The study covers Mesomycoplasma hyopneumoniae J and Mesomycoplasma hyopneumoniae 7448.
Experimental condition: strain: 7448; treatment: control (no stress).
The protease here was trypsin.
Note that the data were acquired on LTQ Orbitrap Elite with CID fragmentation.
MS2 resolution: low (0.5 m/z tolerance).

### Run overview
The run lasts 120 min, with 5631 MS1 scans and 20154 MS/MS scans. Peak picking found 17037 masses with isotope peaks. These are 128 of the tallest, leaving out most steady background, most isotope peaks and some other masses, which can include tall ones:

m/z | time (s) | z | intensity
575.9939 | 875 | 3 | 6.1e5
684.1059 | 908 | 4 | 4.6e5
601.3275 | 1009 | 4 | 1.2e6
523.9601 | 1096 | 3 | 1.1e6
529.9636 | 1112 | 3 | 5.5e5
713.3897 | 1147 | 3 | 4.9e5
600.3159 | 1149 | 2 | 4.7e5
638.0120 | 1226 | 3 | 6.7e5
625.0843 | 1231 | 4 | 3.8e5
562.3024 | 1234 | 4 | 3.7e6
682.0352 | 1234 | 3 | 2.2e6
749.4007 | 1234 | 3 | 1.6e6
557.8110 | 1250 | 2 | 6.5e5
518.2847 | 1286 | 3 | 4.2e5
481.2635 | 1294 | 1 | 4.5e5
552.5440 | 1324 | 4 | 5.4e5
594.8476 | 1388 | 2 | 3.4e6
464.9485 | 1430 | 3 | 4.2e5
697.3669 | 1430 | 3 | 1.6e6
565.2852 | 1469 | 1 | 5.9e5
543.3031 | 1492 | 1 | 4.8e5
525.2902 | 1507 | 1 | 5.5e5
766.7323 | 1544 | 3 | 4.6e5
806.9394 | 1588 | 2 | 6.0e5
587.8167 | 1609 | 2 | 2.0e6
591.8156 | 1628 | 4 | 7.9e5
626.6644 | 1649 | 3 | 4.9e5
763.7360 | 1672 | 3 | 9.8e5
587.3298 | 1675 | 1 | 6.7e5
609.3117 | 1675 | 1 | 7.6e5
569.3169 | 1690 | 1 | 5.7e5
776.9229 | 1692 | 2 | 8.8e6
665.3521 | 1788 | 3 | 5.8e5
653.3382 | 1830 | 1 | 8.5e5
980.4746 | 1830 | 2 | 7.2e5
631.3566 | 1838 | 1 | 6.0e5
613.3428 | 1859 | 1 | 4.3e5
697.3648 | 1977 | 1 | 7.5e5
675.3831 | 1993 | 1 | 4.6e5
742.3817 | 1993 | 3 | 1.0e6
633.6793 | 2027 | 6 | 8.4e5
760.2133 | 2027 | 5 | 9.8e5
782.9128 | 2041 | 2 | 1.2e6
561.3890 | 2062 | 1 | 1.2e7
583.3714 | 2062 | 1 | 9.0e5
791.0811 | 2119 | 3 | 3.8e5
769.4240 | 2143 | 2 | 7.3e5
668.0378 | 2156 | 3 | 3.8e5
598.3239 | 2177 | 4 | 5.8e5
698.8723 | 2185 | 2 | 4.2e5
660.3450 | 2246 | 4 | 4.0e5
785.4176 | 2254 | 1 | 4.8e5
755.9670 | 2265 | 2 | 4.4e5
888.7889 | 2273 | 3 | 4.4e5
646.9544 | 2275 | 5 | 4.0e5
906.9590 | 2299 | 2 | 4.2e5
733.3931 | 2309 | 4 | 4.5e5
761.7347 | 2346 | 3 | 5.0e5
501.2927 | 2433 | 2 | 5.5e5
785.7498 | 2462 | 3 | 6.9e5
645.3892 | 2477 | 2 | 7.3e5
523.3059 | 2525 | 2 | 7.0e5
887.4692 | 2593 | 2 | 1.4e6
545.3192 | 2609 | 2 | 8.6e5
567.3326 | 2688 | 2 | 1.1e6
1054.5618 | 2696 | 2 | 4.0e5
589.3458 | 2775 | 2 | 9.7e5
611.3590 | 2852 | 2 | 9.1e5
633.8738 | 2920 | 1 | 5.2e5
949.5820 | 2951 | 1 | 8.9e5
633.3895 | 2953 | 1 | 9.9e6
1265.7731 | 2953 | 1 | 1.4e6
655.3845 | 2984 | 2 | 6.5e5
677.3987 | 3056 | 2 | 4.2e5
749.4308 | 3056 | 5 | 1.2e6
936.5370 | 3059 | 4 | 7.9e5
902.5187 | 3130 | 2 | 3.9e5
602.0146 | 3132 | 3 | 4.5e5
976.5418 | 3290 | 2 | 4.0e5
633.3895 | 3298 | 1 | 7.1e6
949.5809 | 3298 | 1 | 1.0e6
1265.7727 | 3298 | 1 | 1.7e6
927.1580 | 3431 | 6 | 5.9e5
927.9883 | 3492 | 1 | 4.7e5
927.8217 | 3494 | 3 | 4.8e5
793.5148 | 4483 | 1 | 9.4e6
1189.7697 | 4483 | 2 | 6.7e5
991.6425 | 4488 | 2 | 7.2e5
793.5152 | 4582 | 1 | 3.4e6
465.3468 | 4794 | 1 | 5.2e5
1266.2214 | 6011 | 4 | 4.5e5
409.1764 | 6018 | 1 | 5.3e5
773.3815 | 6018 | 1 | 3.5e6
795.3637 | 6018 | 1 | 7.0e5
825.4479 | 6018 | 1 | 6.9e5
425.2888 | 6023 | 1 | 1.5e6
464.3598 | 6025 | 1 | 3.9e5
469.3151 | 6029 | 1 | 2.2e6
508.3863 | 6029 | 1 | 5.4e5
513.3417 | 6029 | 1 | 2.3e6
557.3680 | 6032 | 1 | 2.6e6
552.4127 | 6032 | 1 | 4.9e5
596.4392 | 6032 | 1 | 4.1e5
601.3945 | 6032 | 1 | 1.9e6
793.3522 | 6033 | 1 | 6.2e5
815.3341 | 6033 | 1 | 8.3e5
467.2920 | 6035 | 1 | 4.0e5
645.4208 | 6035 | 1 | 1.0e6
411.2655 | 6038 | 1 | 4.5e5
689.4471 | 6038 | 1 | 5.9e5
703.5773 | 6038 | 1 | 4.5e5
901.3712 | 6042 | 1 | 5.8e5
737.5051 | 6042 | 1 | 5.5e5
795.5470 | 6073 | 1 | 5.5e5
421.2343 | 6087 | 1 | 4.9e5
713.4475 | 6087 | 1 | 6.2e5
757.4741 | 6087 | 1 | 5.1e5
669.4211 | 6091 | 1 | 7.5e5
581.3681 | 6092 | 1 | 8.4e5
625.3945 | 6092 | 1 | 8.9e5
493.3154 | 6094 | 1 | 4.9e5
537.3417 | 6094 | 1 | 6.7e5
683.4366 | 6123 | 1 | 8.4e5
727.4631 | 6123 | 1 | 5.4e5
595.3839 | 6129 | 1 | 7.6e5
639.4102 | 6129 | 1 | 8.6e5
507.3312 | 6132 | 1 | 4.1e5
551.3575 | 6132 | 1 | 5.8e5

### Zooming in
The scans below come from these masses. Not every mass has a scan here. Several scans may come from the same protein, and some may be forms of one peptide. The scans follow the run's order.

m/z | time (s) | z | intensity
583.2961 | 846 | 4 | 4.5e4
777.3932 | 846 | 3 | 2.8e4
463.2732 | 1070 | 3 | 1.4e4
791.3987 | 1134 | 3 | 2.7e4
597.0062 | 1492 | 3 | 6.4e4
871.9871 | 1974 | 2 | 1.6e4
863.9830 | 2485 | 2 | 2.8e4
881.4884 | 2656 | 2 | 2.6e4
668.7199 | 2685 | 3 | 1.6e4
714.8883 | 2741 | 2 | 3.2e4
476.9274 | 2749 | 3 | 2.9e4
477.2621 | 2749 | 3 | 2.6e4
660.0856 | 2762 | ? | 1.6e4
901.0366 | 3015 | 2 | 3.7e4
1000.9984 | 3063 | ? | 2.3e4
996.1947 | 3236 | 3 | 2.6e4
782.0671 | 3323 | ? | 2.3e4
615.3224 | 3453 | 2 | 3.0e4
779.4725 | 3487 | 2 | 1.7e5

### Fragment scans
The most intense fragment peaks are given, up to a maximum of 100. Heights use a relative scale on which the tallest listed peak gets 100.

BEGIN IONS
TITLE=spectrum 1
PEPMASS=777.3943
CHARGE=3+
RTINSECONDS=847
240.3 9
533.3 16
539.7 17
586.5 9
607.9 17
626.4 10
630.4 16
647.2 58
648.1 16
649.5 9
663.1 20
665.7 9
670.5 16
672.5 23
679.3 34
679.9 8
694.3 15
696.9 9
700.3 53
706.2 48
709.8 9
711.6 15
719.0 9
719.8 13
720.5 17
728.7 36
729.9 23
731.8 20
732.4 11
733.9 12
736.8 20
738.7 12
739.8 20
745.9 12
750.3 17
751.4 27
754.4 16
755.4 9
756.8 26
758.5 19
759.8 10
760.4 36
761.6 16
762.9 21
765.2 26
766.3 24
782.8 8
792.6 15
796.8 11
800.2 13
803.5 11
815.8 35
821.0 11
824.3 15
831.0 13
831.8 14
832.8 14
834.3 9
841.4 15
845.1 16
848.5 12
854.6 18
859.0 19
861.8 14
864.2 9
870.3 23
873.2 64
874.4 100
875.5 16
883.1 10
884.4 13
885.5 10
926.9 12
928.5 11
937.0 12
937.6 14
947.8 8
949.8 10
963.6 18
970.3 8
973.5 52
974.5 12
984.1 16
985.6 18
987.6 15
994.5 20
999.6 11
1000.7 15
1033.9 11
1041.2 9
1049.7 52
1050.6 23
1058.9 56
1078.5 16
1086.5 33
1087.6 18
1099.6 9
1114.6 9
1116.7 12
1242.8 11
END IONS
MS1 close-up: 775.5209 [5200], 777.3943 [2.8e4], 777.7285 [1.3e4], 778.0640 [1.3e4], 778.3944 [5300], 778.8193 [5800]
Assigned peaks: y4 533.3; y5 +N 647.2; y6 +I 760.4; y7 +N 874.4; y8 +V 973.5; y9 +L 1086.5; y10(2+) +K 607.9; y11(2+) +E 672.5; y12(2+) +E 736.8; y14(2+) +AS 815.8; y15(2+) +N 873.2; y16(2+) +K 937.0; y18(2+) +EN 1058.9; y18(3+) 706.2; b6 700.3; b12(2+) 679.3; b13(2+) +V 728.7; b19(2+) 1078.5; b7-NH3 754.4; b8-NH3 841.4; y5 iso1 648.1; b7-NH3 iso1 755.4; y6 iso1 761.6; y7 iso1 875.5; y8 iso1 974.5; y9 iso1 1087.6
Best match: TIENKNASEEKLVNINENDR (prob. 0.99)
From: PB1 domain-containing protein (MHP7448_0662, Q4A765)

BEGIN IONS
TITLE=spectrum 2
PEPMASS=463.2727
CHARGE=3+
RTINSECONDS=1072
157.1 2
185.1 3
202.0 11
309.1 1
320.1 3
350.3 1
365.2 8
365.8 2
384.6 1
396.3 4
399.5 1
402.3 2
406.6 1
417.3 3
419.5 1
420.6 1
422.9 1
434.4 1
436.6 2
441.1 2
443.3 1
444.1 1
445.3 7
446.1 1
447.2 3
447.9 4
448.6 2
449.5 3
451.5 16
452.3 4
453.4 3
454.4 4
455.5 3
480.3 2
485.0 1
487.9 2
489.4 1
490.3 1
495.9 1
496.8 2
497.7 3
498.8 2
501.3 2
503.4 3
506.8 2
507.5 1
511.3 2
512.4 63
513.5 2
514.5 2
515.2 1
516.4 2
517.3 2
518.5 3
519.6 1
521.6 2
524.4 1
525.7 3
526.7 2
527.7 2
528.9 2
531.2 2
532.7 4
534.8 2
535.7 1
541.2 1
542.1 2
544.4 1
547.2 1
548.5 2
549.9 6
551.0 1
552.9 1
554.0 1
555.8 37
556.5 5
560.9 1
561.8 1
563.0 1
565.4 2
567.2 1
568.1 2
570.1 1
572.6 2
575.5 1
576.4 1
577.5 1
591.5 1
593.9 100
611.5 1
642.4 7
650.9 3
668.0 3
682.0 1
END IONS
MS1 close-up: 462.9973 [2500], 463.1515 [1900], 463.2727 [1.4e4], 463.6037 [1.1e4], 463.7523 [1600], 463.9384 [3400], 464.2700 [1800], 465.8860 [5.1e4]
Assigned peaks: y7(2+) 365.8; y10(2+) +PPV 512.4; y11(2+) +Y 593.9; b2 +SN 202.0; b3 +Y 365.2
Best match: SNYPPVLKASLAK (prob. 0.98)
From: PB1 domain-containing protein (MHP7448_0662, Q4A765)

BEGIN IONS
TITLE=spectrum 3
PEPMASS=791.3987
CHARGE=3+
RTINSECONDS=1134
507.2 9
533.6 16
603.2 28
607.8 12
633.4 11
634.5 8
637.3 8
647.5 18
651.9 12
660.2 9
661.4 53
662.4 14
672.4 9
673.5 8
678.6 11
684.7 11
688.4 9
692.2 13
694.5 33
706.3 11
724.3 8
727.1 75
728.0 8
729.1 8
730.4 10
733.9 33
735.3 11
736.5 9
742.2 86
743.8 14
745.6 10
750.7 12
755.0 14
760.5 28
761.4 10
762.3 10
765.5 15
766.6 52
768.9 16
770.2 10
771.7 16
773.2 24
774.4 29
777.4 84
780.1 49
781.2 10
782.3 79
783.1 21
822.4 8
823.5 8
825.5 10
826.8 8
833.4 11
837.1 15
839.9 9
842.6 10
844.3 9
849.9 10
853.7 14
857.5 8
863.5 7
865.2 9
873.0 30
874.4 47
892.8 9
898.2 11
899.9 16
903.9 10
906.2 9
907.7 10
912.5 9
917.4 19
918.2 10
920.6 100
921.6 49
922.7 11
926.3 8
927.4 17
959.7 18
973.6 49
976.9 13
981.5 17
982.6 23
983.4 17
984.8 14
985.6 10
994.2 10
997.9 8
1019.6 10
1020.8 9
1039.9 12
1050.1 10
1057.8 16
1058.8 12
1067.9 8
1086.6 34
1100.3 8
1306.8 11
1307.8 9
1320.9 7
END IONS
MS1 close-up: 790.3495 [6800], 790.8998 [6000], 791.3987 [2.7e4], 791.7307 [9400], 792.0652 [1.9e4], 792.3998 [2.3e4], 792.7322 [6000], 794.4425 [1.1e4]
Compared with scan 1, the neutral mass is about 42.01 Da heavier. The peaks in common include that scan's y5, y6, y7, y8, y9, y11(2+) and y15(2+).
Assigned peaks: y5 647.5; y6 +I 760.5; y7 +N 874.4; y8 +V 973.6; y9 +L 1086.6; y11(2+) +EK 672.4; y15(2+) 873.0; y17(2+) +NK 994.2; b15(2+) 863.5; b16(2+) +N 920.6; y7-NH3 857.5; b6-H2O 724.3; y6 iso1 761.4
Best match: (+42.01)-TIENKNASEEKLVNINENDR (prob. 0.55); else TIENK(+42.01)NASEEKLVNINENDR (prob. 0.45)
The peaks do not settle the modification site.
From: PB1 domain-containing protein (MHP7448_0662, Q4A765)

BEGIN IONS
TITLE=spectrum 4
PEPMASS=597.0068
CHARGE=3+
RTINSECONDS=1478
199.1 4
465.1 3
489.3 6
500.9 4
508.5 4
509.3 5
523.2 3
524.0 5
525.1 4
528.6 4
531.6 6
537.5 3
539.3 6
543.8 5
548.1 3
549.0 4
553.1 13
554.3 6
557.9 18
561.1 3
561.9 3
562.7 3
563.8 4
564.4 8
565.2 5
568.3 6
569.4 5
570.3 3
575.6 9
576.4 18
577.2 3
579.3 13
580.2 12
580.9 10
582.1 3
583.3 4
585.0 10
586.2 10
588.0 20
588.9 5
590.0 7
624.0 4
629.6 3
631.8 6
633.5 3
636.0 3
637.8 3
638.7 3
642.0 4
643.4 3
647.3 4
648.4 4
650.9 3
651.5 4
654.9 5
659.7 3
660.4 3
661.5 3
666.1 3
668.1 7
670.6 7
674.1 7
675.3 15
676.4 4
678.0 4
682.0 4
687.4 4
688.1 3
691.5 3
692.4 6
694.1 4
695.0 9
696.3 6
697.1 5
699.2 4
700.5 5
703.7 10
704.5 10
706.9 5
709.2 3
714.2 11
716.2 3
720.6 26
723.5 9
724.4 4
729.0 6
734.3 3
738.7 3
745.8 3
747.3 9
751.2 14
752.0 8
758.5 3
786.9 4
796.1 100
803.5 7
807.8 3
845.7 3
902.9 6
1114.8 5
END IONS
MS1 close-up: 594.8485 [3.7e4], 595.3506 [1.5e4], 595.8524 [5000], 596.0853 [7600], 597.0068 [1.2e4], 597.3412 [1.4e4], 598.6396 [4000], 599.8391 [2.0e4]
Assigned peaks: y4 489.3; y5 +S 576.4; y6 +V 675.3; y14(2+) 796.1; y15(3+) +V 564.4; b10 1114.8; b10(2+) 557.9; b7-H2O 723.5; y6 iso1 676.4; b7-H2O iso1 724.4
Best match: VVSDIRAPYLVSSQVR (prob. 0.99)
From: PB1 domain-containing protein (MHP7448_0662, Q4A765)

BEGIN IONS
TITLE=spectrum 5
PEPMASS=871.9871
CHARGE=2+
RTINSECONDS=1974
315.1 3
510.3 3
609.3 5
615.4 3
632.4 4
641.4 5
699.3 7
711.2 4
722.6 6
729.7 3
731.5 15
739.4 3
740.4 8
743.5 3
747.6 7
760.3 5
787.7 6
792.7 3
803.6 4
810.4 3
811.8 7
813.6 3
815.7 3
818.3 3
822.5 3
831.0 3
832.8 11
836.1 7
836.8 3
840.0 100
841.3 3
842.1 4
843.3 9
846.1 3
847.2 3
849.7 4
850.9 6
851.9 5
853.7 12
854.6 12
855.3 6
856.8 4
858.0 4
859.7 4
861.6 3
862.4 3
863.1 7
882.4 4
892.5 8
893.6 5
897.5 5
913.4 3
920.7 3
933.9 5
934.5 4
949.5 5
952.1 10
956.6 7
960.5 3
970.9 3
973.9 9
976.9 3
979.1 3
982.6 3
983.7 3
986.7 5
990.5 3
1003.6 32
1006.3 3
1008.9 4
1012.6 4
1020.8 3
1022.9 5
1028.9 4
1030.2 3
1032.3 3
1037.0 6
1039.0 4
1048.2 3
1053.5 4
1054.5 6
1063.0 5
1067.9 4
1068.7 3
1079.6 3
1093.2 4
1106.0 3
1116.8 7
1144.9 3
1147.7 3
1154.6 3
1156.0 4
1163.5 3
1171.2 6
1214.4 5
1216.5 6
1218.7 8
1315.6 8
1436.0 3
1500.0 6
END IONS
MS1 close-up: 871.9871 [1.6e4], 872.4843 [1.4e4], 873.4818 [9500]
Assigned peaks: y3 +APK 315.1; y7 747.6; y9 +QK 1003.6; y10 +L 1116.8; y13(2+) +PTM(+15.99) 731.5; b7 740.4; b10 +QKG 1053.5; y9-NH3 986.7; b6-H2O 609.3
Best match: (-17.03)-QGLPTM(+15.99)LQKGYVLAPK (prob. 0.99)
From: PB1 domain-containing protein (MHP7448_0662, Q4A765)

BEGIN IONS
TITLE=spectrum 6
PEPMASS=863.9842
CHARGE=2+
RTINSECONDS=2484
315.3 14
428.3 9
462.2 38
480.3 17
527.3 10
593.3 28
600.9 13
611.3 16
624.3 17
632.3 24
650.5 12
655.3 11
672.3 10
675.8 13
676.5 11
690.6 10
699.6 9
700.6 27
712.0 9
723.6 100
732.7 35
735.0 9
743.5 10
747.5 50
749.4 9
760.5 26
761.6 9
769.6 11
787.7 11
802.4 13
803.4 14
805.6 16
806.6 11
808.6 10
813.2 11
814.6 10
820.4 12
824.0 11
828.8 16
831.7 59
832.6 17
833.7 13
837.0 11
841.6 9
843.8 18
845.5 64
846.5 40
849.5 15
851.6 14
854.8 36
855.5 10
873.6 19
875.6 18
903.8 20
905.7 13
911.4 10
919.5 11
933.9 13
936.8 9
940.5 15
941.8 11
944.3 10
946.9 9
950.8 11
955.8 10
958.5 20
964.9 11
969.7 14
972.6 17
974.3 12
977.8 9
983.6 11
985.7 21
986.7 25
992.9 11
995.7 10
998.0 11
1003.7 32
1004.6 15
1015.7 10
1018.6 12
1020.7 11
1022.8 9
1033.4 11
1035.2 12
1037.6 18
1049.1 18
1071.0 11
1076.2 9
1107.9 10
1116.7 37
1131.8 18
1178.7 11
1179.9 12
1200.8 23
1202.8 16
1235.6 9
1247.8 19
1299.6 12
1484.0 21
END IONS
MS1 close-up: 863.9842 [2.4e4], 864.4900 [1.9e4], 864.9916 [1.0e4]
Compared with scan 5, the neutral mass is about 16.01 Da lighter. The peaks in common include that scan's y3, y7, y9 and y10. Shifted by that mass, divided by the ion's charge: that scan's b10 to 1037.6, y13(2+) to 723.6.
Assigned peaks: y3 +APK 315.3; y4 +L 428.3; y6 +YV 690.6; y7 +G 747.5; y8 +K 875.6; y9 +Q 1003.7; y10 +L 1116.7; y11 +M 1247.8; y13(2+) +PT 723.6; y15(2+) +GL 808.6; b5 480.3; b6 +M 611.3; b10 1037.6; b14 1484.0; b5-H2O 462.2; b6-H2O 593.3; precursor-H2O(2+) 854.8; y9 iso1 1004.6
Best match: (-17.03)-QGLPTMLQKGYVLAPK (prob. 0.99)
From: PB1 domain-containing protein (MHP7448_0662, Q4A765)

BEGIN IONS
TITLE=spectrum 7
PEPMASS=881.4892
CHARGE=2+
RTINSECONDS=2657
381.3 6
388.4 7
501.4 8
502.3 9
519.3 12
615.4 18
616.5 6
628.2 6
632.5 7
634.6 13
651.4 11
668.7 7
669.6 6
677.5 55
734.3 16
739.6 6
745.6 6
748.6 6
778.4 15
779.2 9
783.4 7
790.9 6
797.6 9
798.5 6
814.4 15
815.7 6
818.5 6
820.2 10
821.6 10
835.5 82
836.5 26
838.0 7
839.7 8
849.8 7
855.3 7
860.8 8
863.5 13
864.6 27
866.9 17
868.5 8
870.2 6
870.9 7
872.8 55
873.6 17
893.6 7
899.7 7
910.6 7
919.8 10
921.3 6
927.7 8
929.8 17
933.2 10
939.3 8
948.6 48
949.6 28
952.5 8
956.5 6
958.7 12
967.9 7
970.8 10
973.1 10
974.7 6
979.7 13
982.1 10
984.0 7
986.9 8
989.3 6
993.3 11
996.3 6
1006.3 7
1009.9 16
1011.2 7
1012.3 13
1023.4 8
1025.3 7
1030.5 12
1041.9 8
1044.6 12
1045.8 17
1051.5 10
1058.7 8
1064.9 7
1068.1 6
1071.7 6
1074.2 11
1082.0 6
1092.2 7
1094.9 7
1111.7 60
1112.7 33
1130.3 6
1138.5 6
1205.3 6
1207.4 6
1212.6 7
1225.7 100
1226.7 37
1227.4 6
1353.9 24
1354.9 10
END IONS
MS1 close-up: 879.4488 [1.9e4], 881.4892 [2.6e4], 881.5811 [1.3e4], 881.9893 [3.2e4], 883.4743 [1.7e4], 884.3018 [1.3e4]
Assigned peaks: y4 501.4; y5 +N 615.4; y6 +Y 778.4; y7 +G 835.5; y8 +L 948.6; y9 +Y 1111.7; y10 +N 1225.7; y11 +K 1353.9; y11(2+) 677.5; b6 651.4; b7 +Y 814.4; b8 +L 927.7; y7-NH3 818.5; b7-NH3 797.6; b8-NH3 910.6; a4 381.3; precursor-H2O(2+) 872.8; y5 iso1 616.5; y6 iso1 779.2; y7 iso1 836.5; y8 iso1 949.6; y9 iso1 1112.7; y10 iso1 1226.7; y11 iso1 1354.9
Best match: (-17.03)-QALIKNYLGYNLVNR (prob. 0.99)
From: PB1 domain-containing protein (MHP7448_0662, Q4A765)

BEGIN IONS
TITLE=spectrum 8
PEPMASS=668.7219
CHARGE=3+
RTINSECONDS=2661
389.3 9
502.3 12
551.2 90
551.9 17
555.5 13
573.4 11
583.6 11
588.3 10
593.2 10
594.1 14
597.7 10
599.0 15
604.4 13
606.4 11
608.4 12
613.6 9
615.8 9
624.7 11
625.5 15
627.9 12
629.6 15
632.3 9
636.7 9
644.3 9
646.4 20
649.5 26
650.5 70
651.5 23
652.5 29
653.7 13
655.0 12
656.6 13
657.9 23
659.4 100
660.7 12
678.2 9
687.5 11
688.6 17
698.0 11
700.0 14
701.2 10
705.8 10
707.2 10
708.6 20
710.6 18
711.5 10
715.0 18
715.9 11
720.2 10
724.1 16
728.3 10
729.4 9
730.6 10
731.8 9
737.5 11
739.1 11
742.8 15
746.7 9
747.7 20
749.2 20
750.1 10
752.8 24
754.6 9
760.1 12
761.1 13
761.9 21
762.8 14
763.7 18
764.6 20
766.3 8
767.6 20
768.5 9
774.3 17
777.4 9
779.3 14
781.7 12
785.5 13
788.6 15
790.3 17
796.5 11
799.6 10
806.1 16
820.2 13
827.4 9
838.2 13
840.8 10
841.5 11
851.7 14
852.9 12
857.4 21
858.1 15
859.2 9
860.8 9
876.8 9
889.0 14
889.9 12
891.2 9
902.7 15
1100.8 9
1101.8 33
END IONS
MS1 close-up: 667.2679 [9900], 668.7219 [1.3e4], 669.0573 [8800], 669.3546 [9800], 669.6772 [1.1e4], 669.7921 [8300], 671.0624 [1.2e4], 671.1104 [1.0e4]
Assigned peaks: y10(2+) 594.1; y11(2+) +I 650.5; y12(2+) +E 715.0; y13(2+) +V 764.6; y14(2+) +F 838.2; y15(2+) +E 902.7
Best match: VTEFVEIKPYVQLGLIR (prob. 0.90)
From: PB1 domain-containing protein (MHP7448_0662, Q4A765)

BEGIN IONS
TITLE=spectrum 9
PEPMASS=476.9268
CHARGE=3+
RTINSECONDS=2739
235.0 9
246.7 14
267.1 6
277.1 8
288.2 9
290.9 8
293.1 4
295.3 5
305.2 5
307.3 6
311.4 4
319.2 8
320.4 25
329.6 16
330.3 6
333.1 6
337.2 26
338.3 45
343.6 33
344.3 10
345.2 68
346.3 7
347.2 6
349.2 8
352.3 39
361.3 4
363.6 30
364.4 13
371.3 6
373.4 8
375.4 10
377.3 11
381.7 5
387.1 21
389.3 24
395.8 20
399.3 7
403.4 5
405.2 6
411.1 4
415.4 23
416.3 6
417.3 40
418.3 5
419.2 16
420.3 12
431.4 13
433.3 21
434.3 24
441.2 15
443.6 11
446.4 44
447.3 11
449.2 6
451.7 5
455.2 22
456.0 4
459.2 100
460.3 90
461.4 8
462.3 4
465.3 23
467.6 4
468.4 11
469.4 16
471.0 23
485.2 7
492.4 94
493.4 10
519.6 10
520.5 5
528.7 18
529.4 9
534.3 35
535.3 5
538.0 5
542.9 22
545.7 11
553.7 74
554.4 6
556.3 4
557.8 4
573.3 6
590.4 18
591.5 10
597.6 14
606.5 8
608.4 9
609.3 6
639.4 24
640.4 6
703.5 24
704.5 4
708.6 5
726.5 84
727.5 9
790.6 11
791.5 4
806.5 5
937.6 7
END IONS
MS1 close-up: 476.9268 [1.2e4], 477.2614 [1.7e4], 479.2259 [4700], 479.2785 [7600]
Assigned peaks: y2 +LR 288.2; y3 +G 345.2; y4 +F 492.4; y4(2+) 246.7; y5 +F 639.4; y5(2+) 320.4; y6 +S 726.5; y6(2+) 363.6; b5 590.4; b6 +L 703.5; b6(2+) 352.3; b7 +S 790.6; b7(2+) 395.8; b8 +F 937.6; b8(2+) 469.4; b9(2+) +F 542.9; b5-NH3 573.3; precursor-H2O(3+) 471.0; y4 iso1 493.4; y5 iso1 640.4; b6 iso1 704.5; y6 iso1 727.5; b7 iso1 791.5
Best match: AKENFLSFFGLR (prob. 0.99)
From: PB1 domain-containing protein (MHP7448_0662, Q4A765)

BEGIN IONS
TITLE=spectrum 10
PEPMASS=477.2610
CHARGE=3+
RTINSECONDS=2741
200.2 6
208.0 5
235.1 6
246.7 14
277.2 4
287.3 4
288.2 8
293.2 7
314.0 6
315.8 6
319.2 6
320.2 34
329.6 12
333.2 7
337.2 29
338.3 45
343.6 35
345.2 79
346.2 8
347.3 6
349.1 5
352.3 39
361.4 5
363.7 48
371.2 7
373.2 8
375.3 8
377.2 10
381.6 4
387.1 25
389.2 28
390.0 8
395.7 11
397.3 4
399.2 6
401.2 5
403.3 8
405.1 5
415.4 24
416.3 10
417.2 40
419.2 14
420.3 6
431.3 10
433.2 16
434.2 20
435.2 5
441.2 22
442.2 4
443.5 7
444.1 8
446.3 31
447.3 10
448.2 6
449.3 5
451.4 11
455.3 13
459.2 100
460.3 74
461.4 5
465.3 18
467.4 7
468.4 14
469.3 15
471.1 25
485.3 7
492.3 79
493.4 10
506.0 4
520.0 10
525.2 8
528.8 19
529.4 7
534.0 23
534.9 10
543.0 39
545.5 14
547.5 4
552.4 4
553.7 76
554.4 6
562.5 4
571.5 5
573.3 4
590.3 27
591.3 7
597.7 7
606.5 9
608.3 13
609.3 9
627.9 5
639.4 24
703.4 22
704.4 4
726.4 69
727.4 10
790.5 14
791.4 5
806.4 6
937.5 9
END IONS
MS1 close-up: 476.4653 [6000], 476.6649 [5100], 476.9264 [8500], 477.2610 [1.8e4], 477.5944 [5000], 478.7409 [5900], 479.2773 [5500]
Assigned peaks: y2 +LR 288.2; y3 +G 345.2; y4 +F 492.3; y4(2+) 246.7; y5 +F 639.4; y5(2+) 320.2; y6 +S 726.4; y6(2+) 363.7; b2 +AK 200.2; b5 +ENF 590.3; b6 +L 703.4; b6(2+) 352.3; b7 +S 790.5; b7(2+) 395.7; b8 +F 937.5; b8(2+) 469.3; b9(2+) +F 543.0; b11(2+) +GL 627.9; b5-NH3 573.3; b9-H2O(2+) 534.0; precursor-H2O(3+) 471.1; y4 iso1 493.4; b5 iso1 591.3; b6 iso1 704.4; y6 iso1 727.4; b7 iso1 791.4
Best match: AKENFLSFFGLR with an M+1 precursor (prob. 0.99)
From: PB1 domain-containing protein (MHP7448_0662, Q4A765)

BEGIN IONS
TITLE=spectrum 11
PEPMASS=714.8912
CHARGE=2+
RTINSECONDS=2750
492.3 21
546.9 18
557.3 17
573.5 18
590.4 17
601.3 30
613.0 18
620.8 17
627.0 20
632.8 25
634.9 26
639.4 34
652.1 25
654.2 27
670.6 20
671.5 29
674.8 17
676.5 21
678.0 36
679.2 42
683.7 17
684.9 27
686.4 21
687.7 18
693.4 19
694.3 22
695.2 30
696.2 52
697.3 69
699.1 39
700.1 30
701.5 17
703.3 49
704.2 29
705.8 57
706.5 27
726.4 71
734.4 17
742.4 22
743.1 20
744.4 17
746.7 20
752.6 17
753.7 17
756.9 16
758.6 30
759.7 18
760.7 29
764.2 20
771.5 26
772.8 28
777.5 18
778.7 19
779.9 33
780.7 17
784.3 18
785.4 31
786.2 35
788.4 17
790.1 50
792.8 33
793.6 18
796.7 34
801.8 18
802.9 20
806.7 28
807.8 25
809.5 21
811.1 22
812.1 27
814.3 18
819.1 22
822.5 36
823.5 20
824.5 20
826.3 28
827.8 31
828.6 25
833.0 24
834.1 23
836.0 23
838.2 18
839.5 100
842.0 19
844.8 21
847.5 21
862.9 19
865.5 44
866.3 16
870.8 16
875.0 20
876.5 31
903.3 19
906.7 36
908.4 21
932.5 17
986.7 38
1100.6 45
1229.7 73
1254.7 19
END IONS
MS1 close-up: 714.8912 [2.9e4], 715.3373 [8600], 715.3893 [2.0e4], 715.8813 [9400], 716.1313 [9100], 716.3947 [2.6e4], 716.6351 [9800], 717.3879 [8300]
The same neutral mass as scan 9, at another charge and at about the same time. The peaks in common include scan 9's b5, b6, y4, y5 and y6.
Assigned peaks: y4 492.3; y5 +F 639.4; y6 +S 726.4; y7 +L 839.5; y8 +F 986.7; y9 +N 1100.6; y10 +E 1229.7; b5 590.4; b6 +L 703.3; b11 1254.7; b6-NH3 686.4; precursor-H2O(2+) 705.8; b6 iso1 704.2
Best match: AKENFLSFFGLR (prob. 0.99)
From: PB1 domain-containing protein (MHP7448_0662, Q4A765)

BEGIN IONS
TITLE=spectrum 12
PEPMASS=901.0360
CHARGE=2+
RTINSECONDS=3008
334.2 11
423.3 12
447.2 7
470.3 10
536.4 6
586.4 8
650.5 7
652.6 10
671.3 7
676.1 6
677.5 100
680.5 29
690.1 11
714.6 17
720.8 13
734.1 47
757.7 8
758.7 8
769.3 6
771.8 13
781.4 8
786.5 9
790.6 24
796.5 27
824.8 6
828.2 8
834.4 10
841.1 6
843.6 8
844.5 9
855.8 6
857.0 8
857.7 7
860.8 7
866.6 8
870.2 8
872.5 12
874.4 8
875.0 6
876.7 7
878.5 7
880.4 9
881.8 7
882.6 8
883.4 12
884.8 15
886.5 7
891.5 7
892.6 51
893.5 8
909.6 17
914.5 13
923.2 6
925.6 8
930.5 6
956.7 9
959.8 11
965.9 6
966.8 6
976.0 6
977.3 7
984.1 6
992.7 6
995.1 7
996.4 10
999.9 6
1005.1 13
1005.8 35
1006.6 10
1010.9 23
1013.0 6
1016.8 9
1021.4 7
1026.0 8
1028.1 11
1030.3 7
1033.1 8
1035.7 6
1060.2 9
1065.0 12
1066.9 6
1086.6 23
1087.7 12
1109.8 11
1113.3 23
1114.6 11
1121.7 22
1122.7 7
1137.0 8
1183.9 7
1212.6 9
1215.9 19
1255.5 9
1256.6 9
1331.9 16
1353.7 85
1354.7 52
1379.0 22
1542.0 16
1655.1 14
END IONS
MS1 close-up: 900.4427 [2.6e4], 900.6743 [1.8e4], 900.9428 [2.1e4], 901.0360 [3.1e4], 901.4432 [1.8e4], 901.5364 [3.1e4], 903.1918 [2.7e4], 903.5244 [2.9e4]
Assigned peaks: y3 +YLK 423.3; y4 +Y 586.4; y6 +PL 796.5; y7 +L 909.6; y9 +PD 1121.7; y11 +PI 1331.9; y14(2+) +RLI 857.7; b4 470.3; b6 +PI 680.5; b9 +PDL 1005.8; b11 +PL 1215.9; b12 +Y 1379.0; b12(2+) 690.1; b13 +Y 1542.0; b14 +L 1655.1; a6 652.6; b9 iso1 1006.6; y9 iso1 1122.7
Best match: SRLIPIPDLPLYYLK (prob. 0.99)
From: PB1 domain-containing protein (MHP7448_0662, Q4A765)

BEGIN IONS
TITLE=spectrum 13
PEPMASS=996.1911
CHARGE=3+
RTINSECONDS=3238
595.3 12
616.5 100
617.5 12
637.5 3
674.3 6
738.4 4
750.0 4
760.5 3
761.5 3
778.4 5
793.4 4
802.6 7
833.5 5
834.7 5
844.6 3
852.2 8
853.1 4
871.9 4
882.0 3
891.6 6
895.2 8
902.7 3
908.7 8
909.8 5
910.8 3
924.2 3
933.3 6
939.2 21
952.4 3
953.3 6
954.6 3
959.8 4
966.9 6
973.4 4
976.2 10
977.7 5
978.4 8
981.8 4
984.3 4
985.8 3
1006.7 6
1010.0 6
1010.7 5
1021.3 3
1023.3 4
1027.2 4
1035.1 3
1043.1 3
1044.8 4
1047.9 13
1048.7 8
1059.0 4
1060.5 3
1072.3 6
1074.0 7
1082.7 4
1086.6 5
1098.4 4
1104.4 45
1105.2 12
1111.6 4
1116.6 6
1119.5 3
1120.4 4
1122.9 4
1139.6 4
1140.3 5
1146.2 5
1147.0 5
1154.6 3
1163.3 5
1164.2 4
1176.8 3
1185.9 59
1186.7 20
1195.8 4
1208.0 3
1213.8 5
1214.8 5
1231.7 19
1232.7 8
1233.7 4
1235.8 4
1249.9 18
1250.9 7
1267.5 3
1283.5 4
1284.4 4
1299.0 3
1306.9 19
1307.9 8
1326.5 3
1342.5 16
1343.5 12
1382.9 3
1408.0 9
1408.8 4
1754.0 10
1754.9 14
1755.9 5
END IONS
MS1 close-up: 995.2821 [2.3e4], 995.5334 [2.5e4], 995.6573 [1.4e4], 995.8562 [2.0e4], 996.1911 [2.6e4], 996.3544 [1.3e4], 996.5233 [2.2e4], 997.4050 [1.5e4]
Assigned peaks: y4 595.3; y10 1231.7; y10(2+) 616.5; y13(2+) +QED 802.6; y14(2+) +V 852.2; y15(2+) +L 908.7; y17(2+) +DY 1047.9; y18(2+) +I 1104.4; y19(2+) +Y 1185.9; y20(2+) +K 1249.9; y21(2+) +N 1306.9; y22(2+) +A 1342.5; y22(3+) 895.2; b17(2+) 976.2; y10 iso1 1232.7
Best match: GVM(+15.99)ANKYIDYLVQEDPVLLVDYTRR (prob. 0.99)
From: a variant or close relative of PB1 domain-containing protein (MHP7448_0662, Q4A765)

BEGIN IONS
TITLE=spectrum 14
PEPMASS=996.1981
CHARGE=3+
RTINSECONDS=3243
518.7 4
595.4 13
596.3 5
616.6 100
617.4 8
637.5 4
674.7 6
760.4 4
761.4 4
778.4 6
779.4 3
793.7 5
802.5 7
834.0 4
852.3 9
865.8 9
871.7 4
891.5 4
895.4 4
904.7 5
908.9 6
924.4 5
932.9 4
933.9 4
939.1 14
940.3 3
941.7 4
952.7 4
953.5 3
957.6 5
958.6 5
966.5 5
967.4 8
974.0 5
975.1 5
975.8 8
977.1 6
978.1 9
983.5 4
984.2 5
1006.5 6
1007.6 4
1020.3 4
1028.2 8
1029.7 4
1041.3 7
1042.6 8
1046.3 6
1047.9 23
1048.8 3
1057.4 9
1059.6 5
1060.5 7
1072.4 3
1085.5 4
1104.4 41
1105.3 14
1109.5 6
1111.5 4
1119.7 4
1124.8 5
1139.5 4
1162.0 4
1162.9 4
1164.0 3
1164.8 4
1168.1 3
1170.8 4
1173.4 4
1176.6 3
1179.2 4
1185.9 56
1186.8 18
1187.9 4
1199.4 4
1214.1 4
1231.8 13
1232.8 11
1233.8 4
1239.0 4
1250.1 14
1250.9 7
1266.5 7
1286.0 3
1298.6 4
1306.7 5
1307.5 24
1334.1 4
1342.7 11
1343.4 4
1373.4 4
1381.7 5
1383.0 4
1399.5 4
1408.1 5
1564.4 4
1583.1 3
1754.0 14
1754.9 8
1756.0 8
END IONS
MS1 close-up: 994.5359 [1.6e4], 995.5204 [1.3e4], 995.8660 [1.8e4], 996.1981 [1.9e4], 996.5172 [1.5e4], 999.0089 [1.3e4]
Same precursor as scan 13 and at about the same time. Recurring here: scan 13's y10(2+), y13(2+), y14(2+), y17(2+), y18(2+), y19(2+), y20(2+) and y22(2+).
Assigned peaks: y4 595.4; y10 1231.8; y10(2+) 616.6; y13(2+) +QED 802.5; y14(2+) +V 852.3; y17(2+) +DYL 1047.9; y18(2+) +I 1104.4; y19(2+) +Y 1185.9; y20(2+) +K 1250.1; y22(2+) +AN 1342.7; b17-H2O(2+) 967.4; y4 iso1 596.3; y10 iso1 1232.8
Best match: GVM(+15.99)ANKYIDYLVQEDPVLLVDYTRR (prob. 0.90)
From: a variant or close relative of PB1 domain-containing protein (MHP7448_0662, Q4A765)

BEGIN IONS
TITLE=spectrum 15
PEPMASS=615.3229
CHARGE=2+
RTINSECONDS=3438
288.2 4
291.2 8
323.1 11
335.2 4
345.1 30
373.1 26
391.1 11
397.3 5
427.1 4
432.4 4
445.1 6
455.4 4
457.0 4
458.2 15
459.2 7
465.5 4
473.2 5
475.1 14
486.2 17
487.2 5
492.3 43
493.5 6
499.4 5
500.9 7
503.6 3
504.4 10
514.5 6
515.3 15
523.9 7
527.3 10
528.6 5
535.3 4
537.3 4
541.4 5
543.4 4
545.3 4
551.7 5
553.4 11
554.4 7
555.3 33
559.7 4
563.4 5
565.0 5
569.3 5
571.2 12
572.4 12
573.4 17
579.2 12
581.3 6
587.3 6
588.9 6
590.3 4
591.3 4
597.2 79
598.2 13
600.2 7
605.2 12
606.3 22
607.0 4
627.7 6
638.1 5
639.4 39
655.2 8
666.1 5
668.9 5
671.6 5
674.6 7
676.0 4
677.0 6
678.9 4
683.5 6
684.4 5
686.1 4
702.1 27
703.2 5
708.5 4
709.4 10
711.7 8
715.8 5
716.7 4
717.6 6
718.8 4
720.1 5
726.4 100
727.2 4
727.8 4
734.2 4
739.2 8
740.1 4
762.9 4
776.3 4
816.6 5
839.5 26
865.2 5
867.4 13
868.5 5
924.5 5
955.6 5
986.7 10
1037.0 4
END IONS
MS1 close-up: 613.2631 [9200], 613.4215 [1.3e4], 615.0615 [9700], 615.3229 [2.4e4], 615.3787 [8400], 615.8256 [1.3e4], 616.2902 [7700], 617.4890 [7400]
Compared with scan 9, this peptide measures about 199.13 Da lighter. Recurring here: that scan's y2, y3, y4, y5 and y6. Shifted by that mass: scan 9's b5 to 391.1 (b3 here), b6 to 504.4 (b4 here).
Assigned peaks: y2 +LR 288.2; y3 +G 345.1; y4 +F 492.3; y5 +F 639.4; y6 +S 726.4; y7 +L 839.5; b3 +ENF 391.1; b4 +L 504.4; y6-NH3 709.4; b3-H2O 373.1; b4-H2O 486.2; b7-H2O 867.4; b8-H2O 924.5; precursor-H2O(2+) 606.3; y6 iso1 727.2
Best match: ENFLSFFGLR (prob. 0.99)
From: PB1 domain-containing protein (MHP7448_0662, Q4A765)

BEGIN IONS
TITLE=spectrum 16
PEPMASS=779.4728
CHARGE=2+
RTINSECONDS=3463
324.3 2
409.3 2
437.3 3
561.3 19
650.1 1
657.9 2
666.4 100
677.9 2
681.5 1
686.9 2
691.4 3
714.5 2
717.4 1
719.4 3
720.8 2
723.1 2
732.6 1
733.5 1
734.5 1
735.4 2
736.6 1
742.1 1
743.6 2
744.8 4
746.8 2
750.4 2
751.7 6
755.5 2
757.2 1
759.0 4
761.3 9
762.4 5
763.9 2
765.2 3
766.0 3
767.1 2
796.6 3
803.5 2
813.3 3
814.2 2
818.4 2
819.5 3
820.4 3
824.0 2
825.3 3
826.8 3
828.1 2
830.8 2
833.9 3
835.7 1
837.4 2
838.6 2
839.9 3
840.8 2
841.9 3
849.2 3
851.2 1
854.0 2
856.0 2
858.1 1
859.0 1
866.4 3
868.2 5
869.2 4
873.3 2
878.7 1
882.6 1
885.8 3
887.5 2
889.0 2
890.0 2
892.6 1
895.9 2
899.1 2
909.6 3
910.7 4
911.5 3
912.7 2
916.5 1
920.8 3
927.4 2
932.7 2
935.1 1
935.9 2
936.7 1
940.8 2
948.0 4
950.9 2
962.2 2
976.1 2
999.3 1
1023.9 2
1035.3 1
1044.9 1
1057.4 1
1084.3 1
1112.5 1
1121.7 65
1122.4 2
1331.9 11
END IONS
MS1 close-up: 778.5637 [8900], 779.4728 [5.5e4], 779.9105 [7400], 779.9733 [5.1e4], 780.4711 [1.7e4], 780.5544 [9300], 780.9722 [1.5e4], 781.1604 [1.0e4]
Against scan 12, the neutral mass is about 243.13 Da lighter. Recurring here: that scan's y6, y7, y9 and y11. Shifted by that mass: scan 12's b6 to 437.3 (b4 here).
Assigned peaks: y6 796.6; y7 +L 909.6; y9 +PD 1121.7; y9(2+) 561.3; y11 +PI 1331.9; y11(2+) 666.4; b3 +LIP 324.3; b4 +I 437.3
Best match: LIPIPDLPLYYLK (prob. 0.95)
From: PB1 domain-containing protein (MHP7448_0662, Q4A765)

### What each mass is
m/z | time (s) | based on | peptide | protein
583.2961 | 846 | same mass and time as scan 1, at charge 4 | TIENKNASEEKLVNINENDR | PB1 domain-containing protein (Q4A765)
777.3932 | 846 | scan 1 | TIENKNASEEKLVNINENDR | PB1 domain-containing protein (Q4A765)
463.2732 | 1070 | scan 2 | SNYPPVLKASLAK | PB1 domain-containing protein (Q4A765)
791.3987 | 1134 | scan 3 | (+42.01)-TIENKNASEEKLVNINENDR (site uncertain) | PB1 domain-containing protein (Q4A765)
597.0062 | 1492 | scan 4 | VVSDIRAPYLVSSQVR | PB1 domain-containing protein (Q4A765)
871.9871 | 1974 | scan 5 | (-17.03)-QGLPTM(+15.99)LQKGYVLAPK | PB1 domain-containing protein (Q4A765)
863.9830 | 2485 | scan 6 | (-17.03)-QGLPTMLQKGYVLAPK | PB1 domain-containing protein (Q4A765)
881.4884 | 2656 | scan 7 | (-17.03)-QALIKNYLGYNLVNR | PB1 domain-containing protein (Q4A765)
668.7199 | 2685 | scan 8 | VTEFVEIKPYVQLGLIR | PB1 domain-containing protein (Q4A765)
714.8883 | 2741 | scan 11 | AKENFLSFFGLR | PB1 domain-containing protein (Q4A765)
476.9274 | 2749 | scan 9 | AKENFLSFFGLR | PB1 domain-containing protein (Q4A765)
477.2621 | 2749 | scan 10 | AKENFLSFFGLR with an M+1 precursor | PB1 domain-containing protein (Q4A765)
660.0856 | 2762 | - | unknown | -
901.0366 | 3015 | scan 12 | SRLIPIPDLPLYYLK | PB1 domain-containing protein (Q4A765)
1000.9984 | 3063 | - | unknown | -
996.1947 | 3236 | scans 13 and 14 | GVM(+15.99)ANKYIDYLVQEDPVLLVDYTRR | a variant or close relative of PB1 domain-containing protein (Q4A765)
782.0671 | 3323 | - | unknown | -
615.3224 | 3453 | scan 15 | ENFLSFFGLR | PB1 domain-containing protein (Q4A765)
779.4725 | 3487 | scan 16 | LIPIPDLPLYYLK | PB1 domain-containing protein (Q4A765)

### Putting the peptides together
- Scans 1, 2, 3, 4, 5, 6, 7, 8, 9, 10, 11, 12, 13, 14, 15 and 16: 11 peptides of PB1 domain-containing protein (MHP7448_0662, Q4A765) or of its close relatives.